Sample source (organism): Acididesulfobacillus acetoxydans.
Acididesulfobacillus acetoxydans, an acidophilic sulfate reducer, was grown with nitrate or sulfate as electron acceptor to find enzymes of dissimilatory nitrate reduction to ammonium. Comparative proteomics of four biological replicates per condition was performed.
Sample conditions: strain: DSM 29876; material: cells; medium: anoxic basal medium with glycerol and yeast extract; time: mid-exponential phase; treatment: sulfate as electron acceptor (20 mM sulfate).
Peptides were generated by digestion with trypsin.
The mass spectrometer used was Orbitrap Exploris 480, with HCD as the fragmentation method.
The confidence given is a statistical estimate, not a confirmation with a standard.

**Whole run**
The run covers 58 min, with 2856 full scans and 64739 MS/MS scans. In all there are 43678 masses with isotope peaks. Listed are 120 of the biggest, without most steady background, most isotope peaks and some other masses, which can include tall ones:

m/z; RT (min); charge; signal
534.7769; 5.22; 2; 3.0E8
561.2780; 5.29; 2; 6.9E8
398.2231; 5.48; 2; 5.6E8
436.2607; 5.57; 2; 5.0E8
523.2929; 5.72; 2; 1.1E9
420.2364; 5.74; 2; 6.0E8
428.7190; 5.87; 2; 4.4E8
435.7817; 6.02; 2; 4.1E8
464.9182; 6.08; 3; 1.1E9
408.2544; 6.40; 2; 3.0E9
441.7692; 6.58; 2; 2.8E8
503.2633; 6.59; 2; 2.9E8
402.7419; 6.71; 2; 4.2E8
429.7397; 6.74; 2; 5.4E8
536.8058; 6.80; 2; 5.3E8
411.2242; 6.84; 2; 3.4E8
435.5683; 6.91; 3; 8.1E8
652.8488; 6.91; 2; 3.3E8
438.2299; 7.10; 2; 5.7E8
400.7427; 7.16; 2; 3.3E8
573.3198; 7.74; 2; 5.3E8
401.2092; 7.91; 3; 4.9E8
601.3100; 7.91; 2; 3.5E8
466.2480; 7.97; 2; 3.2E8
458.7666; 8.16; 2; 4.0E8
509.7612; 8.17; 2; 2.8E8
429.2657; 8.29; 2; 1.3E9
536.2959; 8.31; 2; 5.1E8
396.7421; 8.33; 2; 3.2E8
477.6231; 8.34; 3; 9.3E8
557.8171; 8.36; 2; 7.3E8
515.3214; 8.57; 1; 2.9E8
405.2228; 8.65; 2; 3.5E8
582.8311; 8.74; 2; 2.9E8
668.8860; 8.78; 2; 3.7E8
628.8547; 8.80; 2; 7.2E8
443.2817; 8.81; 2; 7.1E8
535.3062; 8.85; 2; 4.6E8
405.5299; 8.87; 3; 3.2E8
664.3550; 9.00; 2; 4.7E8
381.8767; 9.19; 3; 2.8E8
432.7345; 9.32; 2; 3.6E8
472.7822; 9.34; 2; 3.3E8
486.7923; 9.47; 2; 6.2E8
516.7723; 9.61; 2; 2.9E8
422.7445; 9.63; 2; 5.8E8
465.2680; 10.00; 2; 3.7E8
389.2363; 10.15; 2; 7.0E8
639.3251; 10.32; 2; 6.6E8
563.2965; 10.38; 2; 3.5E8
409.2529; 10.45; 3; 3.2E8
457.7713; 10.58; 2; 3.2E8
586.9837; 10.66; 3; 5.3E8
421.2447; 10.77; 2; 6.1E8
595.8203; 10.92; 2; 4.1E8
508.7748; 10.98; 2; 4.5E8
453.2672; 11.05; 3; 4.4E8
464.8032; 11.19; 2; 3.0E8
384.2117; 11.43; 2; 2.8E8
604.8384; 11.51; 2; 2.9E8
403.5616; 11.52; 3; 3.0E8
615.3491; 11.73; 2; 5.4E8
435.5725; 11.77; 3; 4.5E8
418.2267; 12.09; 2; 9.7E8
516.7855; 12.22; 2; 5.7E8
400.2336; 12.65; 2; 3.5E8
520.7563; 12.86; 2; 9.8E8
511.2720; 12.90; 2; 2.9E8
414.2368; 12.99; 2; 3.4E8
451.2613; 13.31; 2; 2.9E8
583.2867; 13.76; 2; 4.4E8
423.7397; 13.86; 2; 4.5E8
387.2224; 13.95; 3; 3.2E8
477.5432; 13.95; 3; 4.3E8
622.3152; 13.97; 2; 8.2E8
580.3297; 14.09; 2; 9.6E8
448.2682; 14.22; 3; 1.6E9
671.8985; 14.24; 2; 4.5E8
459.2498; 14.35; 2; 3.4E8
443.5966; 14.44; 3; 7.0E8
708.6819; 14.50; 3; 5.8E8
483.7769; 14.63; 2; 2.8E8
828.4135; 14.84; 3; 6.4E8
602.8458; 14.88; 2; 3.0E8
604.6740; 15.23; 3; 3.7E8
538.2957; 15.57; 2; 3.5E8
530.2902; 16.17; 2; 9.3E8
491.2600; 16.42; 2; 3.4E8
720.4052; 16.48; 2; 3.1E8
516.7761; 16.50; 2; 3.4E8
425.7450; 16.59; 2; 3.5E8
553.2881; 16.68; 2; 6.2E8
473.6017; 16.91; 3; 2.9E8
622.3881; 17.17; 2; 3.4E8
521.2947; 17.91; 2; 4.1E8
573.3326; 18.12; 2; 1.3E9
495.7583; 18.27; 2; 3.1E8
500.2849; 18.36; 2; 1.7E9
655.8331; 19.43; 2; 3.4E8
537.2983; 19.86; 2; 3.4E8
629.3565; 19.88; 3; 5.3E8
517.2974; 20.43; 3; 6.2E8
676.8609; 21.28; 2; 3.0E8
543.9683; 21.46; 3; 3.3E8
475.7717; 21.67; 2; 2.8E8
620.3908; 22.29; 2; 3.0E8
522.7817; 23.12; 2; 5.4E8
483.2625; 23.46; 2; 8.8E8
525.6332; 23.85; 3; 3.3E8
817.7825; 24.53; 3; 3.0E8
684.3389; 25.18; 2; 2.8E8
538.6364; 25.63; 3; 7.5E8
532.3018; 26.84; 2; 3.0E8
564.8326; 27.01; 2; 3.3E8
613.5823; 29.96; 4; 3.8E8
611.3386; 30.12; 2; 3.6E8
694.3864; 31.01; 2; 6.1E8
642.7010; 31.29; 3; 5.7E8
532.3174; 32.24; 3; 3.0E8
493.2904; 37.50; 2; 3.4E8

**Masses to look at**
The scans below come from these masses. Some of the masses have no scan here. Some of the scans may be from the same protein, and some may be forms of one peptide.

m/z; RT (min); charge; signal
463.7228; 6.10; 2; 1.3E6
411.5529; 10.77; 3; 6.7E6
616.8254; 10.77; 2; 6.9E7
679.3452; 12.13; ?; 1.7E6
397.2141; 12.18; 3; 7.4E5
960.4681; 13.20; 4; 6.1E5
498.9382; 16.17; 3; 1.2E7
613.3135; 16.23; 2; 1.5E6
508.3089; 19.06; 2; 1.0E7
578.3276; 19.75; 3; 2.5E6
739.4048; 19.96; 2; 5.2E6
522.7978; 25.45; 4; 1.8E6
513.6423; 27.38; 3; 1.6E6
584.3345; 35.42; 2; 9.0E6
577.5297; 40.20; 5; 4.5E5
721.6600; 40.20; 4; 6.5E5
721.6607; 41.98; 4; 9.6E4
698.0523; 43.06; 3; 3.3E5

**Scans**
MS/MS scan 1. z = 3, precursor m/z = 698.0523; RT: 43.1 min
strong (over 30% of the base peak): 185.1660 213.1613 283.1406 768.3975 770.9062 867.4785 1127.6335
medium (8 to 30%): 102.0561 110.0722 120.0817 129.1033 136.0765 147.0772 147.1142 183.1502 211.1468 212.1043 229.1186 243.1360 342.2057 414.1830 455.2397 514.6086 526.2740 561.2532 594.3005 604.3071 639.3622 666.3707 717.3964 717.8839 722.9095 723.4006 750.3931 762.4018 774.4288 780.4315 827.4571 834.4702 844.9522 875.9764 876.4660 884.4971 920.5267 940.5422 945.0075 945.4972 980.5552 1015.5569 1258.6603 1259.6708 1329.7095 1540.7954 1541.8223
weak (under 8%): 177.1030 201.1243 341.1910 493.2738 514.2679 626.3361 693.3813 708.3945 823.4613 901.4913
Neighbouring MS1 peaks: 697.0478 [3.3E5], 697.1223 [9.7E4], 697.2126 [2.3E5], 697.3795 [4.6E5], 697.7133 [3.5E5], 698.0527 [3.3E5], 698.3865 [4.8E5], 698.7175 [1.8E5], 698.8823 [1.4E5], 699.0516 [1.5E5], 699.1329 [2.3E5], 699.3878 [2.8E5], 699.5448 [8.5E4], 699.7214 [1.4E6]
Peaks accounted for: 147.1142 (y1) | 341.1910 (y3) | 455.2397 (y4) | 526.2740 (y5) | 639.3622 (y6) | 768.3975 (y7) | 867.4785 (y8) | 980.5552 (y9) | 1127.6335 (y10) | 1258.6603 (y11) | 1329.7095 (y12) | 1540.7954 (y14) | 770.9062 (y14²⁺) | 827.4571 (y15²⁺) | 875.9764 (y16²⁺) | 213.1613 (b2) | 342.2057 (b3) | 834.4702 (b8) | 129.1033 (y1-H2O) | 750.3931 (y7-H2O) | 762.4018 (y14-NH3²⁺) | 185.1660 (a2) | 183.1502 (internal-PL-CO) | 201.1243 (internal-VE-CO) | 211.1468 (internal-PL) | 212.1043 (internal-PN) | 229.1186 (internal-VE) | 243.1360 (internal-LE) | 283.1406 (internal-PNA) | 414.1830 (internal-PNAM) | 561.2532 (internal-PNAMF) | 102.0561 (Imm-E) | 110.0722 (Imm-H) | 120.0817 (Imm-F) | 1259.6708 (y11 M+1)
Best candidate: VLEPLPNAMFLVELANGHK
Match confidence: very high, 99%
Other possibilities: none
Protein: Translation initiation factor IF-1 (infA, A0A8S0WLS3)

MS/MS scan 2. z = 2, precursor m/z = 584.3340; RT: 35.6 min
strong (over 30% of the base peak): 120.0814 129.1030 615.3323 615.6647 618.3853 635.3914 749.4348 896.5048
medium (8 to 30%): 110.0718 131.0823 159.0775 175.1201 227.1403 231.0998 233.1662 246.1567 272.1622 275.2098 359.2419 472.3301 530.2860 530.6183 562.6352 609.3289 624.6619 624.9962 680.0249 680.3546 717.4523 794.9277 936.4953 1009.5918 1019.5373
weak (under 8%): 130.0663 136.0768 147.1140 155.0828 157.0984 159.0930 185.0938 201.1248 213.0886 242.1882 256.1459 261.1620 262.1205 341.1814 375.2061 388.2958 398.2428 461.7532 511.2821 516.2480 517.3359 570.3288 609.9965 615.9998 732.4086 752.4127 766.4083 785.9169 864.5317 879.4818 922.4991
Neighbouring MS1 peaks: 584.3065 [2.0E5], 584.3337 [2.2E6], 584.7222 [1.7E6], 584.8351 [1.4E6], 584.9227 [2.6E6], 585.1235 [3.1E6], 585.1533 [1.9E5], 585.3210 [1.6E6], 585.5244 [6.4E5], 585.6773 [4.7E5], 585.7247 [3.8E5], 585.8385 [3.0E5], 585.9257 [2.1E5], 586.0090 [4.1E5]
Peaks accounted for: 175.1201 (y1) | 246.1567 (y2) | 359.2419 (y3) | 472.3301 (y4) | 635.3914 (y5) | 749.4348 (y6) | 896.5048 (y7) | 1009.5918 (y8) | 159.0775 (b2) | 272.1622 (b3) | 732.4086 (y6-NH3) | 879.4818 (y7-NH3) | 516.2480 (b5-NH3) | 131.0823 (a2) | 233.1662 (internal-LF-CO) | 261.1620 (internal-LF) | 262.1205 (internal-FN) | 375.2061 (internal-LFN) | 120.0814 (Imm-F) | 136.0768 (Imm-Y)
Best candidate: SALFNYLLAR
Match confidence: very high, 99%
Other possibilities: none
Protein: Glutamate--tRNA ligase (gltX, A0A8S0W6P9)

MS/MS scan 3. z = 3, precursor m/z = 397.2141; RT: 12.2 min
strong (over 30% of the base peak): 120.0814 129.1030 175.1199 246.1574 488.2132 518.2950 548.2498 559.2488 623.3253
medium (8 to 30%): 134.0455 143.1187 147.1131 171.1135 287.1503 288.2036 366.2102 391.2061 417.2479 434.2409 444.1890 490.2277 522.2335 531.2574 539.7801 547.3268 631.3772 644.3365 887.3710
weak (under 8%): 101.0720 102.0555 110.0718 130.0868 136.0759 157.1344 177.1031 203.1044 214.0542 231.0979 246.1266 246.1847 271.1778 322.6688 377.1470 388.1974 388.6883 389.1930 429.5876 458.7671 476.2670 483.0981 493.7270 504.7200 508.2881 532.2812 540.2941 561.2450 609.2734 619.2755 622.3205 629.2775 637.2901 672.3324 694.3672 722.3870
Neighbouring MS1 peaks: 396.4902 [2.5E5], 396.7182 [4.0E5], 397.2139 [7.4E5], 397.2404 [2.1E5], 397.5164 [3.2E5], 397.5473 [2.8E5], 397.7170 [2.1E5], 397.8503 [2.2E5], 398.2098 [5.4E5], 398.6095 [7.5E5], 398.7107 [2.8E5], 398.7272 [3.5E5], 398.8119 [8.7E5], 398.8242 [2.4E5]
Peaks accounted for: 175.1199 (y1) | 288.2036 (y2) | 417.2479 (y3) | 518.2950 (y4) | 631.3772 (y5) | 488.2132 (b4) | 559.2488 (b5) | 672.3324 (b6) | 271.1778 (y2-NH3) | 531.2574 (a5) | 644.3365 (a6) | 391.2061 (parent-H2O³⁺) | 102.0555 (Imm-E)
Best candidate: SRDEAITELR
Match confidence: very high, 99%
Other possibilities: none
Protein: Cyclic di-GMP phosphodiesterase response regulator RpfG (DEACI_0149, A0A8S0VVH9)

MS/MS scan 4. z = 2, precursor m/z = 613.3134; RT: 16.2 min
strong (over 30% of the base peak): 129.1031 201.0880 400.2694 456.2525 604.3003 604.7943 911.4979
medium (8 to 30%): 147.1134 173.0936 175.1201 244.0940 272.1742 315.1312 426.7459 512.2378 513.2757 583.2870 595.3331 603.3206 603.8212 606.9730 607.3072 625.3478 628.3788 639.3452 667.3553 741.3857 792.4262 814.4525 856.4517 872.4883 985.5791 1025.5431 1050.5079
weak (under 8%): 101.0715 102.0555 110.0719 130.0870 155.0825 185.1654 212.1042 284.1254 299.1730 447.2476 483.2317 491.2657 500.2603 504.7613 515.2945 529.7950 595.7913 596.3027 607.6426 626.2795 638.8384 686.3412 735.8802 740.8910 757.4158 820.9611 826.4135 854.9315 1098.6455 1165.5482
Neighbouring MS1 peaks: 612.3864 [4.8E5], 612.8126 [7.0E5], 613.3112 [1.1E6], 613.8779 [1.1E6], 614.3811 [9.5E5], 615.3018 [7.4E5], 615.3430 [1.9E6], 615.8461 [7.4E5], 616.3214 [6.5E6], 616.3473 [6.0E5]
Peaks accounted for: 147.1134 (y1) | 400.2694 (y3) | 515.2945 (y4) | 628.3788 (y5) | 757.4158 (y6) | 814.4525 (y7) | 911.4979 (y8) | 456.2525 (y8²⁺) | 1025.5431 (y9) | 513.2757 (y9²⁺) | 201.0880 (b2) | 315.1312 (b3) | 129.1031 (y1-H2O) | 130.0870 (y1-NH3) | 447.2476 (y8-H2O²⁺) | 504.7613 (y9-NH3²⁺) | 173.0936 (a2) | 604.7943 (parent-NH3²⁺) | 155.0825 (internal-PG) | 212.1042 (internal-NP) | 244.0940 (internal-EN) | 284.1254 (internal-PGE) | 512.2378 (internal-PGEID) | 102.0555 (Imm-E)
Best candidate: AENPGEIDPRK
Match confidence: very high, 99%
Other possibilities: none
Protein: D-tagatose-1,6-bisphosphate aldolase subunit GatY (DEACI_0378, A0A8S0WVP0)

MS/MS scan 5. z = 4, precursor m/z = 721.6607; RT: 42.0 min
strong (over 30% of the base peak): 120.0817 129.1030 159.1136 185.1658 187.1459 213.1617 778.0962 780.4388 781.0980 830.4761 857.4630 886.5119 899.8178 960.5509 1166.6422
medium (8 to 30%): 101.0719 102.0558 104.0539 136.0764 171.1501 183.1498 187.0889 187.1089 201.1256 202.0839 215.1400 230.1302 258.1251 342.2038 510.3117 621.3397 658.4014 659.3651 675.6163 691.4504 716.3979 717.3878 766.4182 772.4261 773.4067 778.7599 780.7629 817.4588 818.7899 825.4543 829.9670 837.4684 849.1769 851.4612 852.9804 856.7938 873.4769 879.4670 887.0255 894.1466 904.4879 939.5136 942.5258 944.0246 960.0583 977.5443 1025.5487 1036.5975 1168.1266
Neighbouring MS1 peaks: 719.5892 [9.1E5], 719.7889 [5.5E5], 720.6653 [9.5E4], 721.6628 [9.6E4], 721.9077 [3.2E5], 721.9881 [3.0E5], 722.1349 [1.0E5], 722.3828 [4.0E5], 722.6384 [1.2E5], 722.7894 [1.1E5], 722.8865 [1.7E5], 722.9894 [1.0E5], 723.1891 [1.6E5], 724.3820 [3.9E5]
Compared with scan 1, this peptide measures about 791.48 Da heavier. Recurring here: that scan's b2 and b3. Moved by the same mass, divided by the ion's charge: that scan's y14²⁺ to 1166.6422 (y22²⁺ here).
Peaks accounted for: 659.3651 (y13²⁺) | 780.4388 (y15²⁺) | 829.9670 (y16²⁺) | 886.5119 (y17²⁺) | 960.0583 (y18²⁺) | 1025.5487 (y19²⁺) | 1166.6422 (y22²⁺) | 778.0962 (y22³⁺) | 213.1617 (b2) | 342.2038 (b3) | 894.1466 (b25³⁺) | 129.1030 (y1-H2O) | 187.1089 (y2-NH3) | 817.4588 (b8-NH3) | 185.1658 (a2) | 717.3878 (parent-NH3⁴⁺) | 102.0558 (Imm-E) | 104.0539 (Imm-M) | 120.0817 (Imm-F) | 830.4761 (y16²⁺ M+1)
Best candidate: VLEPLPNAMFLVELANGHKVLAHVSGK
Match confidence: high, 90%
Other possibilities: none
Protein: Translation initiation factor IF-1 (infA, A0A8S0WLS3)

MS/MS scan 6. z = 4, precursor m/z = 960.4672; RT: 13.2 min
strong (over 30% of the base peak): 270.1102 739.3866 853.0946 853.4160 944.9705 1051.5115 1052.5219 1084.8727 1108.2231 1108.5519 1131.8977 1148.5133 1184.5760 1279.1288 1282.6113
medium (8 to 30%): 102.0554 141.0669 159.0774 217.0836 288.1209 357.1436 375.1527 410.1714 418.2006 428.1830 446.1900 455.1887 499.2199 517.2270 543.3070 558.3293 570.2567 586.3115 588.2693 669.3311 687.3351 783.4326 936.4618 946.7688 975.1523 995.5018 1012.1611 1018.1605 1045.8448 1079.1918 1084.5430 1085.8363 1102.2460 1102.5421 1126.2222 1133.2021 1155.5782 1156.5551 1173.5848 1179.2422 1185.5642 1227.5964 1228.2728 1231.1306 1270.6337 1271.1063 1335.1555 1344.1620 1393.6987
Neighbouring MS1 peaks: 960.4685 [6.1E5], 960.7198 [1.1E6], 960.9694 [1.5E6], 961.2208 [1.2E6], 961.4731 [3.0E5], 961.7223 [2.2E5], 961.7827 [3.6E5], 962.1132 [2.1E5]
Peaks accounted for: 558.3293 (y5) | 783.4326 (y7) | 1184.5760 (y11) | 739.3866 (y13²⁺) | 944.9705 (y17²⁺) | 995.5018 (y18²⁺) | 1173.5848 (y21²⁺) | 1279.1288 (y23²⁺) | 853.0946 (y23³⁺) | 1393.6987 (y25²⁺) | 975.1523 (y26³⁺) | 1051.5115 (y28³⁺) | 1084.5430 (y29³⁺) | 1108.2231 (y30³⁺) | 1131.8977 (y31³⁺) | 1155.5782 (y32³⁺) | 1227.5964 (y34³⁺) | 159.0774 (b2) | 288.1209 (b3) | 375.1527 (b4) | 446.1900 (b5) | 517.2270 (b6) | 588.2693 (b7) | 687.3351 (b8) | 1282.6113 (b13) | 936.4618 (y17-NH3²⁺) | 1270.6337 (y23-NH3²⁺) | 141.0669 (b2-H2O) | 270.1102 (b3-H2O) | 357.1436 (b4-H2O) | 428.1830 (b5-H2O) | 499.2199 (b6-H2O) | 570.2567 (b7-H2O) | 669.3311 (b8-H2O) | 217.0836 (internal-SE) | 455.1887 (internal-PNQD) | 102.0554 (Imm-E) | 1084.8727 (y29³⁺ M+1) | 1108.5519 (y30³⁺ M+1)
Best candidate: ASESAAAVTQHTQPNQDLTPAQDHRNEGTPQPLNSK
Match confidence: high, 90%
Other possibilities: none
Protein: GDSL-like Lipase/Acylhydrolase family (DEACI_2095, A0A8S0VYL0)

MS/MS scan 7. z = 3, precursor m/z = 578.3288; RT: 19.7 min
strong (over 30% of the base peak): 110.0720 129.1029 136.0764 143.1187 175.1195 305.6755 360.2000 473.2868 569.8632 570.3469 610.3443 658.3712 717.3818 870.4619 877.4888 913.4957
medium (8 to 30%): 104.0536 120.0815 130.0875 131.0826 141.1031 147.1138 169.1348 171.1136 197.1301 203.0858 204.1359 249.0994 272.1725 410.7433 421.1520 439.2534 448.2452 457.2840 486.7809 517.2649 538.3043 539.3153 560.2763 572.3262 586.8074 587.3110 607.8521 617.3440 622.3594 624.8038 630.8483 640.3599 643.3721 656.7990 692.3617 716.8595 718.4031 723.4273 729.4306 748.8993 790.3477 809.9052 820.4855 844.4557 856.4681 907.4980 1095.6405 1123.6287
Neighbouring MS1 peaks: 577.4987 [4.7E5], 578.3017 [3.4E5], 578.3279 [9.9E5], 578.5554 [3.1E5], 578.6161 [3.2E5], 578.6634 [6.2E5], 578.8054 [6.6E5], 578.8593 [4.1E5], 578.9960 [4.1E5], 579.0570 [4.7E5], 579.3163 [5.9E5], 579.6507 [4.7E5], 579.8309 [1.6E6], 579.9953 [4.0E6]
Peaks accounted for: 175.1195 (y1) | 360.2000 (y4) | 473.2868 (y5) | 610.3443 (y6) | 305.6755 (y6²⁺) | 723.4273 (y7) | 820.4855 (y8) | 410.7433 (y8²⁺) | 439.2534 (y9²⁺) | 538.3043 (y11²⁺) | 658.3712 (b6) | 856.4681 (b8) | 913.4957 (b9) | 1123.6287 (b11) | 630.8483 (b12²⁺) | 640.3599 (b6-H2O) | 448.2452 (b9-H2O²⁺) | 1095.6405 (a11) | 572.3262 (parent-H2O³⁺) | 110.0720 (Imm-H) | 120.0815 (Imm-F)
Best candidate: VRFAPSPTGPLHIGGAR
Match confidence: very high, 98%
Other possibilities: none
Protein: Glutamate--tRNA ligase (gltX, A0A8S0W6P9)

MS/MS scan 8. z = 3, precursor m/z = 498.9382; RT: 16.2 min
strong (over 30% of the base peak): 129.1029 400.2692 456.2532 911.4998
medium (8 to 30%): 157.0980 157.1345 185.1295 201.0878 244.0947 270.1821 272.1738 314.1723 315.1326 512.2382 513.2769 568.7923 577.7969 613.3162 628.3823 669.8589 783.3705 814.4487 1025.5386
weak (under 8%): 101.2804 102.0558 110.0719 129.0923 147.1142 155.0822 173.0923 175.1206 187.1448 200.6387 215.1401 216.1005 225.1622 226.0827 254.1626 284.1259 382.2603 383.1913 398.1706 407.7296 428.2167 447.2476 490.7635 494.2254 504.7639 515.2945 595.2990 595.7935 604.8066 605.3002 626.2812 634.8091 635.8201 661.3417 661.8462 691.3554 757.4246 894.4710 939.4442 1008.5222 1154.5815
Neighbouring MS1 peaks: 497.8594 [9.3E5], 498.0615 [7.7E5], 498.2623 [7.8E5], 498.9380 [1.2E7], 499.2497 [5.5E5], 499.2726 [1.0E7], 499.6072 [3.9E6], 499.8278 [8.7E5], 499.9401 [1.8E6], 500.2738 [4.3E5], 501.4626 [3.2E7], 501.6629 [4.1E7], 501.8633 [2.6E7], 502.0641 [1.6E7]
Against scan 4, this peptide measures about 269.18 Da heavier. Shared peaks include scan 4's y4, y5, y6, y7, y8, y8²⁺, y9 and y9²⁺.
Peaks accounted for: 147.1142 (y1) | 400.2692 (y3) | 200.6387 (y3²⁺) | 515.2945 (y4) | 628.3823 (y5) | 757.4246 (y6) | 814.4487 (y7) | 407.7296 (y7²⁺) | 911.4998 (y8) | 456.2532 (y8²⁺) | 1025.5386 (y9) | 513.2769 (y9²⁺) | 1154.5815 (y10) | 577.7969 (y10²⁺) | 613.3162 (y11²⁺) | 669.8589 (y12²⁺) | 157.0980 (b2) | 270.1821 (b3) | 382.2603 (y3-H2O) | 894.4710 (y8-NH3) | 447.2476 (y8-H2O²⁺) | 1008.5222 (y9-NH3) | 504.7639 (y9-NH3²⁺) | 568.7923 (y10-H2O²⁺) | 604.8066 (y11-NH3²⁺) | 661.3417 (y12-NH3²⁺) | 129.1029 (a2) | 155.0822 (internal-PG) | 157.1345 (internal-LA-CO) | 173.0923 (internal-AE-CO) | 185.1295 (internal-LA) | 201.0878 (internal-AE) | 216.1005 (internal-EN-CO) | 226.0827 (internal-EN-H2O) | 244.0947 (internal-EN) | 254.1626 (internal-PR) | 284.1259 (internal-PGE) | 314.1723 (internal-LAE) | 315.1326 (internal-AEN) | 398.1706 (internal-ENPG) | 428.2167 (internal-LAEN) | 512.2382 (internal-PGEID) | 102.0558 (Imm-E) | 661.8462 (y12-NH3²⁺ M+1)
Best candidate: GVLAENPGEIDPRK
Match confidence: very high, 99%
Other possibilities: none
Protein: D-tagatose-1,6-bisphosphate aldolase subunit GatY (DEACI_0378, A0A8S0WVP0)

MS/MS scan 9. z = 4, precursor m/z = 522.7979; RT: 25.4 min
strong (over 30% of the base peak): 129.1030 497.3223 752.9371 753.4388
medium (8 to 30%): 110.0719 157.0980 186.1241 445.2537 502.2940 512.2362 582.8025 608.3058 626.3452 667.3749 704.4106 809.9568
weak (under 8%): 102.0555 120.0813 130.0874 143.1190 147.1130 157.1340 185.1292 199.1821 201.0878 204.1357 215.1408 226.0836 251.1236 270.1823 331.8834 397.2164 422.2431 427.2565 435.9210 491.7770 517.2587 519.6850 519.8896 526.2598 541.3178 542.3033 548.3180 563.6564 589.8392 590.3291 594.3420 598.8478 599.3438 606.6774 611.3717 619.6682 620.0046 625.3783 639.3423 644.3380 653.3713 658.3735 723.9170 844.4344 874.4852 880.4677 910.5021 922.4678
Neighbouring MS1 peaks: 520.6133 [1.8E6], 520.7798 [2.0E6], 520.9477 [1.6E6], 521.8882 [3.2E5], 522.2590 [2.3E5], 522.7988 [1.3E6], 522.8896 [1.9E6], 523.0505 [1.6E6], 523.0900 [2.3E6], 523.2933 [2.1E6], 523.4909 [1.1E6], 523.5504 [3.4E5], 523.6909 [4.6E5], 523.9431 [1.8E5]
Against scan 8, this peptide measures about 593.37 Da heavier. Recurring here: that scan's b2 and b3. Moved by the same mass, divided by the ion's charge: that scan's y3²⁺ to 497.3223 (y9²⁺ here), y7²⁺ to 704.4106 (y13²⁺ here), y8²⁺ to 752.9371 (y14²⁺ here), y9²⁺ to 809.9568 (y15²⁺ here), y10²⁺ to 874.4852 (y16²⁺ here).
Peaks accounted for: 497.3223 (y9²⁺) | 331.8834 (y9³⁺) | 611.3717 (y11²⁺) | 704.4106 (y13²⁺) | 752.9371 (y14²⁺) | 502.2940 (y14³⁺) | 809.9568 (y15²⁺) | 874.4852 (y16²⁺) | 157.0980 (b2) | 270.1823 (b3) | 563.6564 (b16³⁺) | 129.1030 (a2) | 157.1340 (internal-LA-CO) | 185.1292 (internal-LA) | 201.0878 (internal-AE) | 512.2362 (internal-PGEID) | 102.0555 (Imm-E) | 753.4388 (y14²⁺ M+1)
Best candidate: GVLAENPGEIDPRKVLGPAR
Match confidence: high, 90%
Other possibilities: none
Protein: D-tagatose-1,6-bisphosphate aldolase subunit GatY (DEACI_0378, A0A8S0WVP0)

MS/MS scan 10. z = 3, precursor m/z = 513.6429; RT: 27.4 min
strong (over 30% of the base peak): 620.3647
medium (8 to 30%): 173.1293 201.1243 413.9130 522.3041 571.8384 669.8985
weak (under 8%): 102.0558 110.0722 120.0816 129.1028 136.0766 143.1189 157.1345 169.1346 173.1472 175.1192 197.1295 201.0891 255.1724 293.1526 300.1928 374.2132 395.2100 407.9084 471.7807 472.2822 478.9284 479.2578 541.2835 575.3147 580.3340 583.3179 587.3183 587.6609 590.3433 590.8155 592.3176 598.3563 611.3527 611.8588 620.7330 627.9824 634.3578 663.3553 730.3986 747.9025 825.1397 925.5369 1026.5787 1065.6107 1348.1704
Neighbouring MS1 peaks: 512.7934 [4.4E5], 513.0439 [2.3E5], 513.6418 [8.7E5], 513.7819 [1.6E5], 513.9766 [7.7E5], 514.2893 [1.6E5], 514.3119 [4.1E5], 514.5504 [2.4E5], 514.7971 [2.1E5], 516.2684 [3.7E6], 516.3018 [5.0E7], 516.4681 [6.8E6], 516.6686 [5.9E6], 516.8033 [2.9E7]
Peaks accounted for: 175.1192 (y1) | 374.2132 (y3) | 471.7807 (y8²⁺) | 522.3041 (y9²⁺) | 571.8384 (y10²⁺) | 620.3647 (y11²⁺) | 413.9130 (y11³⁺) | 669.8985 (y12²⁺) | 201.1243 (b2) | 300.1928 (b3) | 1026.5787 (y9-NH3) | 173.1293 (a2) | 169.1346 (internal-VP-CO) | 197.1295 (internal-VP) | 201.0891 (internal-EA) | 102.0558 (Imm-E) | 472.2822 (y8²⁺ M+1)
Best candidate: SLVPVTGLLREAQR
Match confidence: very high, 99%
Other possibilities: none
Protein: D-tagatose-1,6-bisphosphate aldolase subunit GatY (DEACI_0378, A0A8S0WVP0)

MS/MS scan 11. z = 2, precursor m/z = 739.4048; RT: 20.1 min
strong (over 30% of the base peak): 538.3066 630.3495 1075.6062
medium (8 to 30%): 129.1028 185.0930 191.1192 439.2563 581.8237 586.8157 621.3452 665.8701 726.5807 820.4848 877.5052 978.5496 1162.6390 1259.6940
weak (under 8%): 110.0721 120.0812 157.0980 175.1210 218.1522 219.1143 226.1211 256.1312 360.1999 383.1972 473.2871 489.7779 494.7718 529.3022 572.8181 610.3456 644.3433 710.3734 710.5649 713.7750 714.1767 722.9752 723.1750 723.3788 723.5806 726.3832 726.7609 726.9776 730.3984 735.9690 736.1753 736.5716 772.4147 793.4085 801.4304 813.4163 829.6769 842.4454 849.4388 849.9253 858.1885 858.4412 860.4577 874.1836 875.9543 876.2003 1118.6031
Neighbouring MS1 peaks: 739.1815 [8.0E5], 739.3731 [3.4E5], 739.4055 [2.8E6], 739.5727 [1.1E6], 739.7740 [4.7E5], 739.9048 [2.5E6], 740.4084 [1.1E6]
Relative to scan 7, the neutral mass is about 255.17 Da lighter. Shared peaks include scan 7's y1, y4, y5, y6, y8, y9²⁺ and y11²⁺.
Peaks accounted for: 175.1210 (y1) | 360.1999 (y4) | 473.2871 (y5) | 610.3456 (y6) | 820.4848 (y8) | 877.5052 (y9) | 439.2563 (y9²⁺) | 978.5496 (y10) | 489.7779 (y10²⁺) | 1075.6062 (y11) | 538.3066 (y11²⁺) | 1162.6390 (y12) | 581.8237 (y12²⁺) | 1259.6940 (y13) | 630.3495 (y13²⁺) | 665.8701 (y14²⁺) | 219.1143 (b2) | 1118.6031 (b11) | 529.3022 (y11-H2O²⁺) | 572.8181 (y12-H2O²⁺) | 621.3452 (y13-H2O²⁺) | 191.1192 (a2) | 730.3984 (parent-H2O²⁺) | 157.0980 (internal-PS-CO) | 185.0930 (internal-PS) | 256.1312 (internal-APS) | 383.1972 (internal-PSPT) | 110.0721 (Imm-H) | 120.0812 (Imm-F)
Best candidate: FAPSPTGPLHIGGAR
Match confidence: very high, 99%
Other possibilities: none
Protein: Glutamate--tRNA ligase (gltX, A0A8S0W6P9)

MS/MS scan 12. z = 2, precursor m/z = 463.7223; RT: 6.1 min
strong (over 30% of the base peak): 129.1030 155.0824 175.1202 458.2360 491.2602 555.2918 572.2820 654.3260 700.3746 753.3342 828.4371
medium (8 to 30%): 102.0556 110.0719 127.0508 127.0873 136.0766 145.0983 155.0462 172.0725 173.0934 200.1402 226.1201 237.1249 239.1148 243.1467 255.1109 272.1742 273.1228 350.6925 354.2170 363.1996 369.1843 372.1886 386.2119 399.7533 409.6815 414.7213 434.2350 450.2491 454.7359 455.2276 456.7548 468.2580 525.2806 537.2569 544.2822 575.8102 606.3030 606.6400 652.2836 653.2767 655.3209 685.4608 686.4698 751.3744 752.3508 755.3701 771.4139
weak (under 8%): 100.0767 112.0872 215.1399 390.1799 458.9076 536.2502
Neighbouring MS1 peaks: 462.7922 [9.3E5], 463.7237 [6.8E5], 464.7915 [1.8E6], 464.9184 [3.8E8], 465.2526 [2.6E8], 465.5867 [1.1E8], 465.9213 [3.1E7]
Peaks accounted for: 175.1202 (y1) | 363.1996 (y3) | 434.2350 (y4) | 491.2602 (y5) | 654.3260 (y6) | 755.3701 (y7) | 172.0725 (b2) | 273.1228 (b3) | 237.1249 (y5-H2O²⁺) | 369.1843 (y7-H2O²⁺) | 155.0462 (b2-NH3) | 255.1109 (b3-H2O) | 112.0872 (Imm-R-NH3) | 136.0766 (Imm-Y)
Best candidate: GNTYGATSR
Match confidence: very high, 99%
Other possibilities: none
Protein: Uncharacterized protein (DEACI_2042, A0A8S0XC96)

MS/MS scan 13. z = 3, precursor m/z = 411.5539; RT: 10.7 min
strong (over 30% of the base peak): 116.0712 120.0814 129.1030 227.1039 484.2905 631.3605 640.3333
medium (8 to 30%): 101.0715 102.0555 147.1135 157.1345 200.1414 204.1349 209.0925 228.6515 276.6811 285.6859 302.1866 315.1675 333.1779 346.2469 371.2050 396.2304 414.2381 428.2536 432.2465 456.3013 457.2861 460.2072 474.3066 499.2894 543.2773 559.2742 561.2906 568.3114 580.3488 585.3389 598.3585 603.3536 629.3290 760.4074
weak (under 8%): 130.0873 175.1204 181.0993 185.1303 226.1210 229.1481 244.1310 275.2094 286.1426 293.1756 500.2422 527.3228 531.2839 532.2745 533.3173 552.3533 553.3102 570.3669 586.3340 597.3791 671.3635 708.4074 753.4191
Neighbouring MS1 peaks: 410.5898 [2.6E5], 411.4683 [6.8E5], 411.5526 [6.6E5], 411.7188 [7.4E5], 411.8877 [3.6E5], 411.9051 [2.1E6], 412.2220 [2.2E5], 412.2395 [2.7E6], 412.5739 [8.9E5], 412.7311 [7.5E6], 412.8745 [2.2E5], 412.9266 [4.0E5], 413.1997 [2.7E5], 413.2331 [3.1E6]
Peaks accounted for: 147.1135 (y1) | 204.1349 (y2) | 333.1779 (y3) | 432.2465 (y4) | 561.2906 (y5) | 460.2072 (b4) | 559.2742 (b5) | 129.1030 (y1-H2O) | 130.0873 (y1-NH3) | 315.1675 (y3-H2O) | 414.2381 (y4-H2O) | 543.2773 (y5-H2O) | 102.0555 (Imm-E)
Best candidate: SKEDVIEVEGK
Match confidence: very high, 99%
Other possibilities: none
Protein: Translation initiation factor IF-1 (infA, A0A8S0WLS3)
Probable second peptide in the scan: VRDLFEQAKK, 3+, precursor 411.91. Ions: 275.2094 (y2) | 346.2469 (y3) | 371.2050 (b3) | 474.3066 (y4) | 484.2905 (b4) | 631.3605 (b5)

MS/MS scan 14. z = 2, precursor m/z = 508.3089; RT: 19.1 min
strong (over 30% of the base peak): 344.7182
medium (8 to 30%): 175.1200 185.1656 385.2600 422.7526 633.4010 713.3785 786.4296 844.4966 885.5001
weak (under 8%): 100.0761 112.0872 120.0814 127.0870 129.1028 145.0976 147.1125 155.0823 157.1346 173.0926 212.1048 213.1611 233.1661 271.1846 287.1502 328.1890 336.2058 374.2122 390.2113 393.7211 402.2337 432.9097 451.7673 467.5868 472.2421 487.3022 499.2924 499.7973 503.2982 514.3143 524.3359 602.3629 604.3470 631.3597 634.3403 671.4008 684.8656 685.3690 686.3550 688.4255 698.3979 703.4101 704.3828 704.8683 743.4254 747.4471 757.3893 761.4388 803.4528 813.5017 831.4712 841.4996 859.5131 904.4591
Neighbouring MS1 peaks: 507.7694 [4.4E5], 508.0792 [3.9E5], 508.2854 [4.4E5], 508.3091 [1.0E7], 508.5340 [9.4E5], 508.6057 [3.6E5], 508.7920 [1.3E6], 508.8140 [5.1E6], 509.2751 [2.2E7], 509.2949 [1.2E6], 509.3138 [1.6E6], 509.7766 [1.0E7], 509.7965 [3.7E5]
Peaks accounted for: 175.1200 (y1) | 385.2600 (y3) | 271.1846 (y4²⁺) | 688.4255 (y5) | 344.7182 (y5²⁺) | 803.4528 (y6) | 402.2337 (y6²⁺) | 451.7673 (y7²⁺) | 213.1611 (b2) | 328.1890 (b3) | 631.3597 (b5) | 841.4996 (b7) | 524.3359 (y4-NH3) | 671.4008 (y5-NH3) | 336.2058 (y5-NH3²⁺) | 786.4296 (y6-NH3) | 393.7211 (y6-NH3²⁺) | 885.5001 (y7-NH3) | 185.1656 (a2) | 813.5017 (a7) | 499.7973 (parent-NH3²⁺) | 514.3143 (internal-FRPL) | 112.0872 (Imm-R-NH3) | 120.0814 (Imm-F)
Best candidate: IVDFRPLR
Match confidence: very high, 99%
Other possibilities: none
Protein: Prokaryotic membrane lipoprotein lipid attachment site profile (DEACI_1834, A0A8S0WXX1)
Probable second peptide in the scan: ALQVSAALSR, 2+, precursor 508.30. Ions: 499.2924 (b5) | 604.3470 (y6) | 703.4101 (y7) | 831.4712 (y8)

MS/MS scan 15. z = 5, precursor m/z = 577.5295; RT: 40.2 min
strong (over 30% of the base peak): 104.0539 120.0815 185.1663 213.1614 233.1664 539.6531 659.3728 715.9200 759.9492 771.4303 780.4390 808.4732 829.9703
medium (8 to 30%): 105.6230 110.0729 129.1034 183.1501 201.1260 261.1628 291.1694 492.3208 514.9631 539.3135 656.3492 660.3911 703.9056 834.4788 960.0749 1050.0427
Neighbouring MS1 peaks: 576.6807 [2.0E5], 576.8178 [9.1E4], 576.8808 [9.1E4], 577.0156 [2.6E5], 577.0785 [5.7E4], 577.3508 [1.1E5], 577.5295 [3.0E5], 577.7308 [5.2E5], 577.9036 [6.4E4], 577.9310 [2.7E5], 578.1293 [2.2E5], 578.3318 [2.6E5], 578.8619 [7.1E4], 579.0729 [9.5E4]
The same neutral mass as scan 5, at another charge, but 2 min earlier. Shared peaks include scan 5's b2, y13²⁺, y15²⁺ and y16²⁺.
Peaks accounted for: 291.1694 (y3) | 659.3728 (y13²⁺) | 715.9200 (y14²⁺) | 780.4390 (y15²⁺) | 829.9703 (y16²⁺) | 213.1614 (b2) | 834.4788 (b8) | 129.1034 (y1-H2O) | 771.4303 (y15-H2O²⁺) | 185.1663 (a2) | 233.1664 (internal-FL-CO) | 261.1628 (internal-FL) | 104.0539 (Imm-M) | 110.0729 (Imm-H) | 120.0815 (Imm-F)
Best candidate: VLEPLPNAMFLVELANGHKVLAHVSGK
Match confidence: high, 90%
Other possibilities: none
Protein: Translation initiation factor IF-1 (infA, A0A8S0WLS3)

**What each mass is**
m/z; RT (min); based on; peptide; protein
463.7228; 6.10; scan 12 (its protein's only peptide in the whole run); GNTYGATSR; Uncharacterized protein (A0A8S0XC96) (rests on one peptide)
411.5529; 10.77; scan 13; SKEDVIEVEGK; infA
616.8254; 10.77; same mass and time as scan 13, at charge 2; SKEDVIEVEGK; infA
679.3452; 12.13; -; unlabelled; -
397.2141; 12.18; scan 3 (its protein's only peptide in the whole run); SRDEAITELR; Cyclic di-GMP phosphodiesterase response regulator RpfG (A0A8S0VVH9) (rests on one peptide)
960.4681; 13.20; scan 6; ASESAAAVTQHTQPNQDLTPAQDHRNEGTPQPLNSK; GDSL-like Lipase/Acylhydrolase family (A0A8S0VYL0)
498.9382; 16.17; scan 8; GVLAENPGEIDPRK; D-tagatose-1,6-bisphosphate aldolase subunit GatY (A0A8S0WVP0)
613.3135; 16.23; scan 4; AENPGEIDPRK; D-tagatose-1,6-bisphosphate aldolase subunit GatY (A0A8S0WVP0)
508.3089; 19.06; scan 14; IVDFRPLR; Prokaryotic membrane lipoprotein lipid attachment site profile (A0A8S0WXX1)
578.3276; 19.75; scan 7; VRFAPSPTGPLHIGGAR; gltX
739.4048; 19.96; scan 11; FAPSPTGPLHIGGAR; gltX
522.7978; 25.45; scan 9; GVLAENPGEIDPRKVLGPAR; D-tagatose-1,6-bisphosphate aldolase subunit GatY (A0A8S0WVP0)
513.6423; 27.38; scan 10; SLVPVTGLLREAQR; D-tagatose-1,6-bisphosphate aldolase subunit GatY (A0A8S0WVP0)
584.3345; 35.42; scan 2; SALFNYLLAR; gltX
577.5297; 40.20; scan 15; VLEPLPNAMFLVELANGHKVLAHVSGK; infA
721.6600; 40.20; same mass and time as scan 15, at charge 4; VLEPLPNAMFLVELANGHKVLAHVSGK; infA
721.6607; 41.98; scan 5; VLEPLPNAMFLVELANGHKVLAHVSGK; infA
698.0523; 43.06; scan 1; VLEPLPNAMFLVELANGHK; infA

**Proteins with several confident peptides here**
- Scans 1, 5, 13 and 15: 3 peptides of Translation initiation factor IF-1 (infA, A0A8S0WLS3). These scans cover residues 2-39 of its 72 residues.
- Scans 2, 7 and 11: 3 peptides of Glutamate--tRNA ligase (gltX, A0A8S0W6P9). These scans cover residues 5-31 of its 490 residues.
- Scans 4, 8, 9 and 10: 4 peptides of D-tagatose-1,6-bisphosphate aldolase subunit GatY (DEACI_0378, A0A8S0WVP0). These scans cover residues 2-15 and 245-264 of its 291 residues.